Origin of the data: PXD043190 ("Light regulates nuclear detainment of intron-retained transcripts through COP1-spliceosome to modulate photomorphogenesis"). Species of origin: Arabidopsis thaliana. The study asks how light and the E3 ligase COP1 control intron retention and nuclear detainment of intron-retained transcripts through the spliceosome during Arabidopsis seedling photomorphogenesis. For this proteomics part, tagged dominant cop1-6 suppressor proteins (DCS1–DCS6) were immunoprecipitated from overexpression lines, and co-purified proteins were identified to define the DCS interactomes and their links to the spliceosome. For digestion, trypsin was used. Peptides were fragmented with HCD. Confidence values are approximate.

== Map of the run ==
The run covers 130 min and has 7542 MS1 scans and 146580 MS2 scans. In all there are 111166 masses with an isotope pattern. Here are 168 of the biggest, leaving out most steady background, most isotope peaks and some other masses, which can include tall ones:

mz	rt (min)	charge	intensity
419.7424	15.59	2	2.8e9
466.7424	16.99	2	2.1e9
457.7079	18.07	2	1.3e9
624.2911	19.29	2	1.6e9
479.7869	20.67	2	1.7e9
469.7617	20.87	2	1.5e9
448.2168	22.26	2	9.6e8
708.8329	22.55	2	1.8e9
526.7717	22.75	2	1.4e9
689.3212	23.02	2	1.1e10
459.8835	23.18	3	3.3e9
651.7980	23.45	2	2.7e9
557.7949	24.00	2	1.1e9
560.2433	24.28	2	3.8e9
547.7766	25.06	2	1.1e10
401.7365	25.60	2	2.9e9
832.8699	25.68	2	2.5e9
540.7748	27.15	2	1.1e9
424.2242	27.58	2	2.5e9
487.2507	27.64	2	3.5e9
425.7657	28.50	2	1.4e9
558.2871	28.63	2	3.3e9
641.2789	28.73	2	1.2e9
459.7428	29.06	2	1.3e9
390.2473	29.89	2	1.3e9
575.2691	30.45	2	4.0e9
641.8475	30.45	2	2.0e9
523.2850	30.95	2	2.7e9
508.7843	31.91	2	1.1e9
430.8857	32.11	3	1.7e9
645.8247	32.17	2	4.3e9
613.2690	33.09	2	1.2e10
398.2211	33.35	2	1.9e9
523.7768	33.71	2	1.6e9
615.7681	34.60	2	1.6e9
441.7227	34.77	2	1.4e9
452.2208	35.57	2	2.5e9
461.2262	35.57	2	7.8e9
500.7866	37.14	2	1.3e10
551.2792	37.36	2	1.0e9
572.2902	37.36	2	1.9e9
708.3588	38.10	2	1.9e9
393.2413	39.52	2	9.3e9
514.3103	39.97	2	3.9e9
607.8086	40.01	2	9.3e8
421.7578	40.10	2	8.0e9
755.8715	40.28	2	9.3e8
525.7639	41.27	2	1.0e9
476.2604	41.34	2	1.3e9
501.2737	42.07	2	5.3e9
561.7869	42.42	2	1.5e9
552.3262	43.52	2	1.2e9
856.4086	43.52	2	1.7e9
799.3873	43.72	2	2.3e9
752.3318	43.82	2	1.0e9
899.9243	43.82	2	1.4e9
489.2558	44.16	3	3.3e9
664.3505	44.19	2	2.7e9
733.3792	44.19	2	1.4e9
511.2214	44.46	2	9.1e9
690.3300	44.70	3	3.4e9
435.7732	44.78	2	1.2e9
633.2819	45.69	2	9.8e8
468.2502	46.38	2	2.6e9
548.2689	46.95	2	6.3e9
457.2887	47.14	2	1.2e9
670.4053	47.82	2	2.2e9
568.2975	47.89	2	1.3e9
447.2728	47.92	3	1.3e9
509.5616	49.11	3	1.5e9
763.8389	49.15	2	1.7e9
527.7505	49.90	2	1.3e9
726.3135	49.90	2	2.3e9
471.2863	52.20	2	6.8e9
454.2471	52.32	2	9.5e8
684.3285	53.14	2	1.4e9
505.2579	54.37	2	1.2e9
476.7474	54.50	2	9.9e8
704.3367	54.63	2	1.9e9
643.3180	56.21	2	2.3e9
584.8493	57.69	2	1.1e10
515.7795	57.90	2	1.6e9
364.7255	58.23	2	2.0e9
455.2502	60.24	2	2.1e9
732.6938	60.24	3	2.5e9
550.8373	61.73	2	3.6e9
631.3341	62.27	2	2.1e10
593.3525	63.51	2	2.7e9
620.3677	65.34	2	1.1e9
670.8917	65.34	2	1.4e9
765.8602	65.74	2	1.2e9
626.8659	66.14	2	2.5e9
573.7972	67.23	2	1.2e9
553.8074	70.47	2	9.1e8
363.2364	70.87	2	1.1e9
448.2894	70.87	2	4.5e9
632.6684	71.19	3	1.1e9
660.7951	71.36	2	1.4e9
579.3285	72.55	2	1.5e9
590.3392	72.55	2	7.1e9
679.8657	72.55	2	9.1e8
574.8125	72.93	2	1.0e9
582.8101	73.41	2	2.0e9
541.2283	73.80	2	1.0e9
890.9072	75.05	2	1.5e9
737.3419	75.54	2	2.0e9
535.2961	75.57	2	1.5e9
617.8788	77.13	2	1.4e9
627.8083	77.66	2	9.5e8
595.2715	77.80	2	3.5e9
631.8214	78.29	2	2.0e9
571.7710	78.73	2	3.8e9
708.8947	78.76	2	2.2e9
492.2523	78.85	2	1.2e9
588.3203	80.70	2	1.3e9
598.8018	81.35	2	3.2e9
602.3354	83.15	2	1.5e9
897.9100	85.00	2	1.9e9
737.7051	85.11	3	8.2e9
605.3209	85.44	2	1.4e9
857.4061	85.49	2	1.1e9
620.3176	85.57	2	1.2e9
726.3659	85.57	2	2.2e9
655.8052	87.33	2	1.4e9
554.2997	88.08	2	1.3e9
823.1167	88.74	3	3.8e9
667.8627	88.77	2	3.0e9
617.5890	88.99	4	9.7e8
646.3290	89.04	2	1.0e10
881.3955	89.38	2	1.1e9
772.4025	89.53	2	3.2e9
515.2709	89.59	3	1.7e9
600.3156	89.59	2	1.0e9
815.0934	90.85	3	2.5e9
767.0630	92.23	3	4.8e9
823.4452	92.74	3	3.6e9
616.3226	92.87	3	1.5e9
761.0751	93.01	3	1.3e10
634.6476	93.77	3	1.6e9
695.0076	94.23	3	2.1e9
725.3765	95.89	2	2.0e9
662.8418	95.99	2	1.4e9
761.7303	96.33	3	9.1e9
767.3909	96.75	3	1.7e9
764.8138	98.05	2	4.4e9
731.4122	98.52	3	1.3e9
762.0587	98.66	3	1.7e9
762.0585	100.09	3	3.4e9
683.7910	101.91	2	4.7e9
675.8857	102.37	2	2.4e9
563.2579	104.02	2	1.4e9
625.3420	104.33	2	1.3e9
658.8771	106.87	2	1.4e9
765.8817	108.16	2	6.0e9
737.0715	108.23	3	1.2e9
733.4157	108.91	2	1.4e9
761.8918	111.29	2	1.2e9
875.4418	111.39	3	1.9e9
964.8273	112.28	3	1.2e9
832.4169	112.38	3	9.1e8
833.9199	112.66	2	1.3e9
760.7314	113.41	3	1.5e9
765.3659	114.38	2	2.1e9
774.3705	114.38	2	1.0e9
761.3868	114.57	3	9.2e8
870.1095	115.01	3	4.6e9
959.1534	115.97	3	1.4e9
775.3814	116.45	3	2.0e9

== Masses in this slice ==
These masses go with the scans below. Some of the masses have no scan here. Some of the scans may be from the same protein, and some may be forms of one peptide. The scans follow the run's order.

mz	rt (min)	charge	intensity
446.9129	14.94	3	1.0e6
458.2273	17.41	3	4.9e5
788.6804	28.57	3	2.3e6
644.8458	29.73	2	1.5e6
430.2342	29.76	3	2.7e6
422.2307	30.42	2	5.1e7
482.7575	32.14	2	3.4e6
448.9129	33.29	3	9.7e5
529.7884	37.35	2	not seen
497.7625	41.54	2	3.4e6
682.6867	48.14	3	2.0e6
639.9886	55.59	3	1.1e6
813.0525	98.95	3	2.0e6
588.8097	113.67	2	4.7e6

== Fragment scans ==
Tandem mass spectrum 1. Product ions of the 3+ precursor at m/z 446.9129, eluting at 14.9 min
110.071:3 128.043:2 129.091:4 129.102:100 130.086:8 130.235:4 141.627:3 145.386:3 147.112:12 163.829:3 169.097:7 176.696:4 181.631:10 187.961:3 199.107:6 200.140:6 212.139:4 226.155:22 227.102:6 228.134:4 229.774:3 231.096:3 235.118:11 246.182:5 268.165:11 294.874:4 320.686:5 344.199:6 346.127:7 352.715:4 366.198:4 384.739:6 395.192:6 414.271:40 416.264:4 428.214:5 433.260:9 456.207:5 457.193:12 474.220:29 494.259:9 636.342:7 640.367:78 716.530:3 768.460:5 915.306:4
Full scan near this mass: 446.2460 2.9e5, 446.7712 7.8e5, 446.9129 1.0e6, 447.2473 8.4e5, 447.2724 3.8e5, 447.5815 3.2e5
Leading candidate: KTEDPKPEPAVK
Probability: 99%
Annotated peaks:
- 129.102: y1-H2O
- 130.086: y1-NH3
- 147.112: y1
- 169.097: internal PA
- 199.107: internal PE-CO
- 212.139: b2-H2O
- 226.155: internal PK
- 227.102: internal PE
- 231.096: internal TE
- 246.182: y2
- 268.165: internal PAV
- 320.686: y6(2+)
- 346.127: internal TED
- 384.739: y7(2+)
- 395.192: internal PEPA
- 414.271: y4
- 433.260: y8(2+)
- 456.207: b4-H2O
- 457.193: b4-NH3
- 474.220: b4
- 494.259: internal PEPAV
- 640.367: y6
- 768.460: y7

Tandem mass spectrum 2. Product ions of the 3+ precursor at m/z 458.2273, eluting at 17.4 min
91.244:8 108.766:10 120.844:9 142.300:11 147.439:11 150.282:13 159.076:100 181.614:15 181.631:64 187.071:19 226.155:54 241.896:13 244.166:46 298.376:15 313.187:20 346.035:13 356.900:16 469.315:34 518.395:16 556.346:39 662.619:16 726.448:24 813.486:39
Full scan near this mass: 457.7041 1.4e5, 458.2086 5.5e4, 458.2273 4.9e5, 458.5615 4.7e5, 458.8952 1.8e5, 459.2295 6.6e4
Leading candidate: DAGDSNSGLSPKPK
Probability: 90%
Annotated peaks:
- 159.076: a2
- 187.071: b2
- 226.155: y2-H2O
- 244.166: y2
- 313.187: internal SPK
- 469.315: y4
- 556.346: y5
- 726.448: y7
- 813.486: y8

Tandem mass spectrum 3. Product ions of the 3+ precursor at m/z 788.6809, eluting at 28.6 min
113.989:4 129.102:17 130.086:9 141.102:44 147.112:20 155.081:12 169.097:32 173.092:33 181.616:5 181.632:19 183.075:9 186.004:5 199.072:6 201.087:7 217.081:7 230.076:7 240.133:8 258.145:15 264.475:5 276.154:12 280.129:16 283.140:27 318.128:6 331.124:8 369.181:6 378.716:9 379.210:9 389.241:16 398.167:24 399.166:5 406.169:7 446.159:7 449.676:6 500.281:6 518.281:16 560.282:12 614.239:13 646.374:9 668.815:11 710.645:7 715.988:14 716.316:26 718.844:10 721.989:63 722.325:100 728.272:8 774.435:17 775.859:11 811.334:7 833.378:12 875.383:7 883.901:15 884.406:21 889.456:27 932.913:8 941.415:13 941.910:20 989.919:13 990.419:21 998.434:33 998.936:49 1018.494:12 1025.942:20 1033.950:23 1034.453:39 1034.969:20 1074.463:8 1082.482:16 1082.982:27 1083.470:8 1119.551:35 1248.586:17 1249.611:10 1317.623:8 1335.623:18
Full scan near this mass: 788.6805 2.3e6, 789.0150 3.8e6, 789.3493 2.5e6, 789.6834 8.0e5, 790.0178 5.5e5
Leading candidate: EAPANDTDNTSETEDQKELEK
Probability: 99%
Annotated peaks:
- 129.102: y1-H2O
- 130.086: y1-NH3
- 147.112: y1
- 173.092: a2
- 183.075: b2-H2O
- 201.087: b2
- 240.133: internal APA
- 258.145: y2-H2O
- 276.154: y2
- 280.129: b3-H2O
- 283.140: internal PAN
- 318.128: internal TSE
- 331.124: internal NDT
- 369.181: b4
- 378.716: y6-H2O(2+)
- 379.210: y6-NH3(2+)
- 389.241: y3
- 398.167: internal PAND
- 518.281: y4
- 560.282: y9(2+)
- 614.239: internal PANDTD
- 646.374: y5
- 718.844: y12(2+)
- 721.989: y19(3+)
- 722.325: y19(3+) iso1
- 774.435: y6
- 775.859: y13(2+)
- 833.378: y14(2+)
- 875.383: y15-NH3(2+)
- 883.901: y15(2+)
- 884.406: y15(2+) iso1
- 889.456: y7
- 932.913: y16-NH3(2+)
- 941.415: y16(2+)
- 941.910: y16(2+) iso1
- 989.919: y17-NH3(2+)
- 990.419: y17-NH3(2+) iso1
- 998.434: y17(2+)
- 998.936: y17(2+) iso1
- 1018.494: y8
- 1033.950: y18(2+)
- 1034.453: y18(2+) iso1
- 1082.482: y19(2+)
- 1082.982: y19(2+) iso1
- 1119.551: y9
- 1248.586: y10
- 1317.623: y11-H2O
- 1335.623: y11

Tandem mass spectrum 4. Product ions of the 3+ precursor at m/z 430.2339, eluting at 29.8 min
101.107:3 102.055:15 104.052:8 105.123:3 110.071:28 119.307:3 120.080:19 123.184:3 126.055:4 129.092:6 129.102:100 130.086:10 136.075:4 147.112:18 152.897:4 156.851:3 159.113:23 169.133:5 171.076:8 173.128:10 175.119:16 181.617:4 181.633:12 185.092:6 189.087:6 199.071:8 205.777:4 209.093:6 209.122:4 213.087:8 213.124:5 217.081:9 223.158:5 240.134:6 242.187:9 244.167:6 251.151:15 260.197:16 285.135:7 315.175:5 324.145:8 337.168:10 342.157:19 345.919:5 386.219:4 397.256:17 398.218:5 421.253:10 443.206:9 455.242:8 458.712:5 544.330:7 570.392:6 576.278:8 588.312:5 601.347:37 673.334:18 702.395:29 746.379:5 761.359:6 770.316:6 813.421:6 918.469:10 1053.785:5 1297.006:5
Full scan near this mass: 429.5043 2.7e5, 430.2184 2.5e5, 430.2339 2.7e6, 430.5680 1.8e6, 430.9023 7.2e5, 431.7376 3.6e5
Leading candidate: LKESETGFHLK
Probability: 99%
Annotated peaks:
- 101.107: K immonium
- 102.055: E immonium
- 110.071: H immonium
- 120.080: F immonium
- 129.102: y1-H2O
- 130.086: y1-NH3
- 147.112: y1
- 242.187: b2
- 260.197: y2
- 342.157: internal GFH
- 397.256: y3
- 398.218: internal FHL
- 443.206: internal TGFH
- 455.242: internal GFHL
- 544.330: y4
- 588.312: y10(2+)
- 601.347: y5
- 702.395: y6
- 813.421: y7-H2O
- 918.469: y8

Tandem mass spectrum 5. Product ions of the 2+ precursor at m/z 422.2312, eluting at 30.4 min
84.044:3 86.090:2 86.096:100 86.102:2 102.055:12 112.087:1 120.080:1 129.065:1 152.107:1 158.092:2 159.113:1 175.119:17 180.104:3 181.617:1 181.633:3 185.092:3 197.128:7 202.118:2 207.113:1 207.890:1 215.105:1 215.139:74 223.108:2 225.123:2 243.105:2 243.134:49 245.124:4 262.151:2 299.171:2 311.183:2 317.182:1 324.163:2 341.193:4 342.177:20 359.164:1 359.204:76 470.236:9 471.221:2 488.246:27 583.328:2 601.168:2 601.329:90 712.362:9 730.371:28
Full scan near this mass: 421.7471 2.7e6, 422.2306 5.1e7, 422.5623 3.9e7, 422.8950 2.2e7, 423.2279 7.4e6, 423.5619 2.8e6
Leading candidate: LEIEPSR
Probability: 99%
Annotated peaks:
- 84.044: E-H2O immonium
- 86.096: L/I immonium
- 102.055: E immonium
- 112.087: R-NH3 immonium
- 158.092: y1-NH3
- 175.119: y1
- 185.092: internal PS
- 215.139: a2
- 225.123: b2-H2O
- 243.134: b2
- 245.124: y2-NH3
- 262.151: y2
- 341.193: y3-H2O
- 342.177: y3-NH3
- 359.204: y3
- 470.236: y4-H2O
- 471.221: y4-NH3
- 488.246: y4
- 601.329: y5
- 712.362: y6-H2O
- 730.371: y6

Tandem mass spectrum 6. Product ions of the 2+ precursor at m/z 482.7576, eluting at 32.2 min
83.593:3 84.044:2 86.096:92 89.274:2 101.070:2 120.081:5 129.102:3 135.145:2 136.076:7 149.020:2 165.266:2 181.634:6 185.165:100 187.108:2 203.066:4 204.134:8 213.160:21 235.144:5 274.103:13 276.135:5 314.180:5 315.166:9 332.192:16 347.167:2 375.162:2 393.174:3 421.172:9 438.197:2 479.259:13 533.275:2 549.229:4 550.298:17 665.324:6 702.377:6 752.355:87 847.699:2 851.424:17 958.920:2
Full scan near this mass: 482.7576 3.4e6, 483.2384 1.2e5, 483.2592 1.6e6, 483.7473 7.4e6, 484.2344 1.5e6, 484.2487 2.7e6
Leading candidate: IVSDAFQGK
Probability: 99%
Annotated peaks:
- 84.044: Q-NH3 immonium
- 86.096: L/I immonium
- 101.070: Q immonium
- 120.081: F immonium
- 129.102: y1-H2O
- 185.165: a2
- 187.108: y2-NH3
- 203.066: internal SD
- 204.134: y2
- 213.160: b2
- 274.103: internal SDA
- 276.135: internal FQ
- 314.180: y3-H2O
- 315.166: y3-NH3
- 332.192: y3
- 421.172: internal SDAF
- 479.259: y4
- 533.275: y5-NH3
- 550.298: y5
- 665.324: y6
- 752.355: y7
- 851.424: y8

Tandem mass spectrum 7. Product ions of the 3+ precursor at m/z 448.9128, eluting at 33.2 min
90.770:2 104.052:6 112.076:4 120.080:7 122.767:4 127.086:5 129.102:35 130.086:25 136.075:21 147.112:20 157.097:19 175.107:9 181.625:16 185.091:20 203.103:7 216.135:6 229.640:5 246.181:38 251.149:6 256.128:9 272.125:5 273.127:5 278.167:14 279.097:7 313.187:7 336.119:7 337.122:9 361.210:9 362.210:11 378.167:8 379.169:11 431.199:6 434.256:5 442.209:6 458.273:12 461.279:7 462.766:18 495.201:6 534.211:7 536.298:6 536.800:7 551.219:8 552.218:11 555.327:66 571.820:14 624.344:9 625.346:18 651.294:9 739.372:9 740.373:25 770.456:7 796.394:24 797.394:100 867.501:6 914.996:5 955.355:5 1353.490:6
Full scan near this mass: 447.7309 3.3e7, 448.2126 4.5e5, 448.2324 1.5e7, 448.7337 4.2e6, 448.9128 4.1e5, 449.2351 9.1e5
Leading candidate: TTAFGPSKPPVSR
Probability: 99%
Annotated peaks:
- 120.080: F immonium
- 175.107: a2
- 185.091: b2-H2O
- 203.103: b2
- 229.640: y4(2+)
- 256.128: b3-H2O
- 278.167: y5(2+)
- 313.187: internal PSK
- 434.256: y8(2+)
- 458.273: y4
- 462.766: y9(2+)
- 536.298: y10(2+)
- 536.800: y10(2+) iso1
- 555.327: y5
- 571.820: y11(2+)
- 770.456: y7
- 867.501: y8

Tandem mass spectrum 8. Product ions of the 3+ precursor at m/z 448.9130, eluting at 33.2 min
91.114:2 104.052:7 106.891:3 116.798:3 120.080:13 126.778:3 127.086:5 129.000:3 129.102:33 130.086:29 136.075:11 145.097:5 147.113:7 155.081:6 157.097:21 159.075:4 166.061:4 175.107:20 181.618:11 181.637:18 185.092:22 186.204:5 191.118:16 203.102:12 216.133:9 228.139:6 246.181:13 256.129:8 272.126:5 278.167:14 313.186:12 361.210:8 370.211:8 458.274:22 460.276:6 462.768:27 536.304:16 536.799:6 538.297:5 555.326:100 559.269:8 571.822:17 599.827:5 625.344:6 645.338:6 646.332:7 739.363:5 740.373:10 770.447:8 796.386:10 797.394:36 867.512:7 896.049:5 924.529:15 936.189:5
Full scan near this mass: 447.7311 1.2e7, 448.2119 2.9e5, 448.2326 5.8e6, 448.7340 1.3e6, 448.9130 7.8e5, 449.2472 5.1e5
Same precursor as scan 7 and at about the same time. The peaks in common include that scan's y4, y5, y5(2+), y7, y8, y9(2+), y10(2+) and y11(2+).
Leading candidate: TTAFGPSKPPVSR
Probability: 99%
Annotated peaks:
- 120.080: F immonium
- 127.086: internal GP-CO
- 155.081: internal GP
- 175.107: a2
- 185.092: b2-H2O
- 203.102: b2
- 216.133: internal SK
- 256.129: b3-H2O
- 278.167: y5(2+)
- 313.186: internal PSK
- 370.211: internal GPSK
- 458.274: y4
- 462.768: y9(2+)
- 536.304: y10(2+)
- 538.297: y5-NH3
- 555.326: y5
- 571.822: y11(2+)
- 770.447: y7
- 867.512: y8
- 924.529: y9

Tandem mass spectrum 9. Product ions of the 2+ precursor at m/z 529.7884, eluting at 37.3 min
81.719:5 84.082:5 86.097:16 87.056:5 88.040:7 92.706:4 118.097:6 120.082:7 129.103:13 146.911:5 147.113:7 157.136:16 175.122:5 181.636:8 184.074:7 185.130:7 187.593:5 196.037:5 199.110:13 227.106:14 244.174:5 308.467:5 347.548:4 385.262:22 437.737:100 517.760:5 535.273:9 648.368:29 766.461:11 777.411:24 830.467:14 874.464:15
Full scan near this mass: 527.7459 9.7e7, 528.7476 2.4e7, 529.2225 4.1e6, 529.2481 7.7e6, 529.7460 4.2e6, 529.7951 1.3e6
Leading candidate: LAPEIDATTK
Probability: 99%
Annotated peaks:
- 84.082: K-NH3 immonium
- 86.097: L/I immonium
- 88.040: D immonium
- 129.103: y1-H2O
- 147.113: y1
- 157.136: a2
- 185.130: b2
- 199.110: internal PE-CO
- 227.106: internal PE
- 437.737: y8(2+)
- 535.273: y5
- 648.368: y6
- 777.411: y7
- 874.464: y8

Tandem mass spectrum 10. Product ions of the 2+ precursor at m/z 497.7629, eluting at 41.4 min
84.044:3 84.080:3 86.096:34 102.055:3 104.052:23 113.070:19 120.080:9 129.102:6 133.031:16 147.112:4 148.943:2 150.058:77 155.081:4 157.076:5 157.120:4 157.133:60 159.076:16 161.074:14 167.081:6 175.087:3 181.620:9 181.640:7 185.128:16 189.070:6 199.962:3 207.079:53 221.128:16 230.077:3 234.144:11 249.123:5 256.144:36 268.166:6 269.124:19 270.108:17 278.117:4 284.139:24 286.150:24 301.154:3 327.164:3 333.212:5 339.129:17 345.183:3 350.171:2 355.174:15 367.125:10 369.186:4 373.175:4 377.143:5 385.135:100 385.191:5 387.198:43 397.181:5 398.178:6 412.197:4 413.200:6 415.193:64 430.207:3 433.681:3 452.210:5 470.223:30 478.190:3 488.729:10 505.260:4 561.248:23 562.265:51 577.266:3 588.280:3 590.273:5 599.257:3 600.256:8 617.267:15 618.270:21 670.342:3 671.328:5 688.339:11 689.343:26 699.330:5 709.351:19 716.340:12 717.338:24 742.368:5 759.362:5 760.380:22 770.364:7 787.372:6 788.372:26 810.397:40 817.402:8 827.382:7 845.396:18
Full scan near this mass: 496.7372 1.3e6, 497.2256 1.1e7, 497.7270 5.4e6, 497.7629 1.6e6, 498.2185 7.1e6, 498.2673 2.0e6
Leading candidate: AITFGGDVSK
Probability: 75%
Annotated peaks:
- 84.080: K-NH3 immonium
- 86.096: L/I immonium
- 120.080: F immonium
- 129.102: y1-H2O
- 147.112: y1
- 157.133: a2
- 185.128: b2
- 234.144: y2
- 268.166: b3-H2O
- 333.212: y3
- 355.174: y7(2+)
- 505.260: y5
- 709.351: y7
- 810.397: y8

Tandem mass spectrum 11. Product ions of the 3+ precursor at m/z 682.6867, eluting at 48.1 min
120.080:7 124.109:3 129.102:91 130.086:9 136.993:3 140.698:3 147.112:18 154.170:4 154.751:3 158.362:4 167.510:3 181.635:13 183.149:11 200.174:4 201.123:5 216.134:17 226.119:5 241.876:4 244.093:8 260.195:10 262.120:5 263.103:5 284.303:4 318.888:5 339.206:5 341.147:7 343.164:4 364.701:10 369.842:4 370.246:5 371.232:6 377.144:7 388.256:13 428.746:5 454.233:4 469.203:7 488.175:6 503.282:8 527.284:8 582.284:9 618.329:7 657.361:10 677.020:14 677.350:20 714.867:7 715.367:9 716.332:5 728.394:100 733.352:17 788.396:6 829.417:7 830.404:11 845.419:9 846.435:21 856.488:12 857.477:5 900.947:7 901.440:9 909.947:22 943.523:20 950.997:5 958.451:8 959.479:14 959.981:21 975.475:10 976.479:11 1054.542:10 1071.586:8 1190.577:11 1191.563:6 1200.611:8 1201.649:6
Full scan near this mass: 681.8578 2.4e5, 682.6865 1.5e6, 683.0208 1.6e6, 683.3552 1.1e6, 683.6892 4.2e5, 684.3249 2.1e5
Leading candidate: KVENFDLEQSKPQDQLK
Probability: 99%
Annotated peaks:
- 120.080: F immonium
- 129.102: y1-H2O
- 130.086: y1-NH3
- 147.112: y1
- 200.174: a2
- 216.134: internal SK
- 226.119: internal PQ
- 244.093: internal EN
- 260.195: y2
- 262.120: internal NF
- 263.103: internal FD
- 339.206: b3-H2O
- 341.147: internal PQD
- 364.701: y6(2+)
- 370.246: y3-H2O
- 371.232: y3-NH3
- 377.144: internal NFD
- 388.256: y3
- 428.746: y7(2+)
- 454.233: b4-NH3
- 469.203: internal PQDQ
- 503.282: y4
- 527.284: y9-H2O(2+)
- 582.284: internal PQDQL
- 618.329: b5
- 657.361: y11(2+)
- 677.020: p-NH3(3+)
- 677.350: p-NH3(3+) iso1
- 714.867: y12(2+)
- 715.367: y12(2+) iso1
- 716.332: b6-NH3
- 728.394: y6
- 733.352: b6
- 788.396: y13(2+)
- 829.417: b7-NH3
- 845.419: y14(2+)
- 846.435: b7
- 856.488: y7
- 900.947: y15-H2O(2+)
- 901.440: y15-NH3(2+)
- 909.947: y15(2+)
- 943.523: y8
- 958.451: b8-NH3
- 959.479: y16(2+)
- 959.981: y16(2+) iso1
- 975.475: b8
- 976.479: b8 iso1
- 1054.542: y9-NH3
- 1071.586: y9
- 1190.577: b10
- 1200.611: y10

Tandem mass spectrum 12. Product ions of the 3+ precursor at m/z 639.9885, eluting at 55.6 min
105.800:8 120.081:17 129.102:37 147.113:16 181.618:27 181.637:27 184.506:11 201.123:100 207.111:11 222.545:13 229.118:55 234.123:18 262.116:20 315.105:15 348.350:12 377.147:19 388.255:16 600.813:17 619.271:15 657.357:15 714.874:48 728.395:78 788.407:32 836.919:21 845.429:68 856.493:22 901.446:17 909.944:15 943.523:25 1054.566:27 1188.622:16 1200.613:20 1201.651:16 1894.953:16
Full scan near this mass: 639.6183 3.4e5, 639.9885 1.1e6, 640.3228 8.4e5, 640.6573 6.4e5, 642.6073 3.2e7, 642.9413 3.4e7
Compared with scan 11, this peptide measures about 128.09 Da lighter. Recurring here: that scan's y7, y8, y10, y11(2+), y12(2+), y13(2+), y14(2+) and y15(2+).
Leading candidate: VENFDLEQSKPQDQLK
Probability: 99%
Annotated peaks:
- 120.081: F immonium
- 129.102: y1-H2O
- 147.113: y1
- 201.123: a2
- 229.118: b2
- 234.123: internal NF-CO
- 262.116: internal NF
- 377.147: internal NFD
- 388.255: y3
- 600.813: y10(2+)
- 657.357: y11(2+)
- 714.874: y12(2+)
- 728.395: y6
- 788.407: y13(2+)
- 836.919: y14-NH3(2+)
- 845.429: y14(2+)
- 856.493: y7
- 901.446: y15-NH3(2+)
- 909.944: y15(2+)
- 943.523: y8
- 1054.566: y9-NH3
- 1200.613: y10

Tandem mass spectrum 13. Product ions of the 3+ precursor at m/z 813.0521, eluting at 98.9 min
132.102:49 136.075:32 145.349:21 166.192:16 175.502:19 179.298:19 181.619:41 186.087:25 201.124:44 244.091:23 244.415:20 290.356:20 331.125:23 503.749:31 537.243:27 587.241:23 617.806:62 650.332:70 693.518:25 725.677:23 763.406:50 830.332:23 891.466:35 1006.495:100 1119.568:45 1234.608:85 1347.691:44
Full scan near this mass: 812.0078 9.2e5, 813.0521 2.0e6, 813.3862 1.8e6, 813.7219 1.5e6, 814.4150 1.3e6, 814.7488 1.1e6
Leading candidate: LNDGHILQDIDIEDQSEGGANAL
Probability: 90%
Annotated peaks:
- 132.102: y1
- 186.087: internal AN
- 244.091: internal QD
- 331.125: internal DQS
- 503.749: b9(2+)
- 537.243: b5
- 617.806: b11(2+)
- 650.332: b6
- 763.406: b7
- 891.466: b8
- 1006.495: b9
- 1119.568: b10
- 1234.608: b11
- 1347.691: b12

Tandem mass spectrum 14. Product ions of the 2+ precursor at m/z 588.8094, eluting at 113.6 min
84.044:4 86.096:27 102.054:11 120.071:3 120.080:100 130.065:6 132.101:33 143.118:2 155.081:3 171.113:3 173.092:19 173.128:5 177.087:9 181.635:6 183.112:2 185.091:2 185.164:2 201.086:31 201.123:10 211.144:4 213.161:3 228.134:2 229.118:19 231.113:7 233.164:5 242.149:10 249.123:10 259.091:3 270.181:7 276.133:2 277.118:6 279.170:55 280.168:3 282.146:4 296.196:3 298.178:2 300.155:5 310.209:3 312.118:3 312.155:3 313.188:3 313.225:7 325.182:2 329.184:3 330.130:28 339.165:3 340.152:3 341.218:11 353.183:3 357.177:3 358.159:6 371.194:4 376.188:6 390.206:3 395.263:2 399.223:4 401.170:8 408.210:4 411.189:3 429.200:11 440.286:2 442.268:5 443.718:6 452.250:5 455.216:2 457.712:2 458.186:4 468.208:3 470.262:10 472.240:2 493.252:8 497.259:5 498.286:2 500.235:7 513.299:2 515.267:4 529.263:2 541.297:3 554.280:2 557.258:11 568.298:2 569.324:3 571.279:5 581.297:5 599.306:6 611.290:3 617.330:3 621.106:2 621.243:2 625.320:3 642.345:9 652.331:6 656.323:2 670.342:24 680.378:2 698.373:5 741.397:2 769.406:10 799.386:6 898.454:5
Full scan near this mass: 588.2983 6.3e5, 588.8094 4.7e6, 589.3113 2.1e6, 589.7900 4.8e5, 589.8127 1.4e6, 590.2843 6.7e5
Leading candidate: AEEVAGLVEFL
Probability: 99%
Annotated peaks:
- 84.044: E-H2O immonium
- 86.096: L/I immonium
- 102.054: E immonium
- 120.080: F immonium
- 132.101: y1
- 143.118: internal VA-CO
- 171.113: internal VA
- 173.092: a2
- 185.164: internal LV-CO
- 201.086: b2
- 201.123: internal EV-CO
- 213.161: internal LV
- 228.134: internal VAG
- 229.118: internal EV
- 242.149: internal AGL
- 249.123: internal EF-CO
- 259.091: internal EE
- 270.181: internal GLV
- 277.118: internal EF
- 279.170: y2
- 282.146: internal EVA-H2O
- 300.155: internal EVA
- 312.118: b3-H2O
- 330.130: b3
- 340.152: internal EEV-H2O
- 341.218: internal VAGL
- 357.177: internal EVAG
- 358.159: internal EEV
- 376.188: internal VEF
- 390.206: y3-H2O
- 399.223: internal GLVE
- 408.210: y3
- 411.189: b4-H2O
- 429.200: b4
- 472.240: a5
- 500.235: b5
- 529.263: a6
- 557.258: b6
- 642.345: a7
- 652.331: b7-H2O
- 670.342: b7
- 769.406: b8
- 898.454: b9

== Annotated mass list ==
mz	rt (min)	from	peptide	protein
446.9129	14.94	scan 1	KTEDPKPEPAVK	REC2
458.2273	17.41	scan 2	DAGDSNSGLSPKPK	REC2
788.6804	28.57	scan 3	EAPANDTDNTSETEDQKELEK	REC2
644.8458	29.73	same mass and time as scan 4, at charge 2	LKESETGFHLK	REC2
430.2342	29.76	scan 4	LKESETGFHLK	REC2
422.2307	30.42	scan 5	LEIEPSR	REC2
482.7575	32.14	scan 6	IVSDAFQGK	SUFE1
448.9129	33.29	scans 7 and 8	TTAFGPSKPPVSR	REC2
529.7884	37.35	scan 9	LAPEIDATTK	ABCG37
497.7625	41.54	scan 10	AITFGGDVSK (uncertain)	At1g24360, if the peptide is right
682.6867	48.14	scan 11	KVENFDLEQSKPQDQLK	REC2
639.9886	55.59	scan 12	VENFDLEQSKPQDQLK	REC2
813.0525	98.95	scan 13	LNDGHILQDIDIEDQSEGGANAL	REC2
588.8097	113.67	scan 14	AEEVAGLVEFL	At1g24360

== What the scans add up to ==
- Scans 1, 2, 3, 4, 5, 7, 8, 11, 12 and 13: 9 peptides of Protein REDUCED CHLOROPLAST COVERAGE 2 (REC2, F4JKH6). These scans cover residues 121-133, 156-169, 499-521, 569-575, 604-615, 643-663, 684-694 and 1214-1230 of its 1819 residues.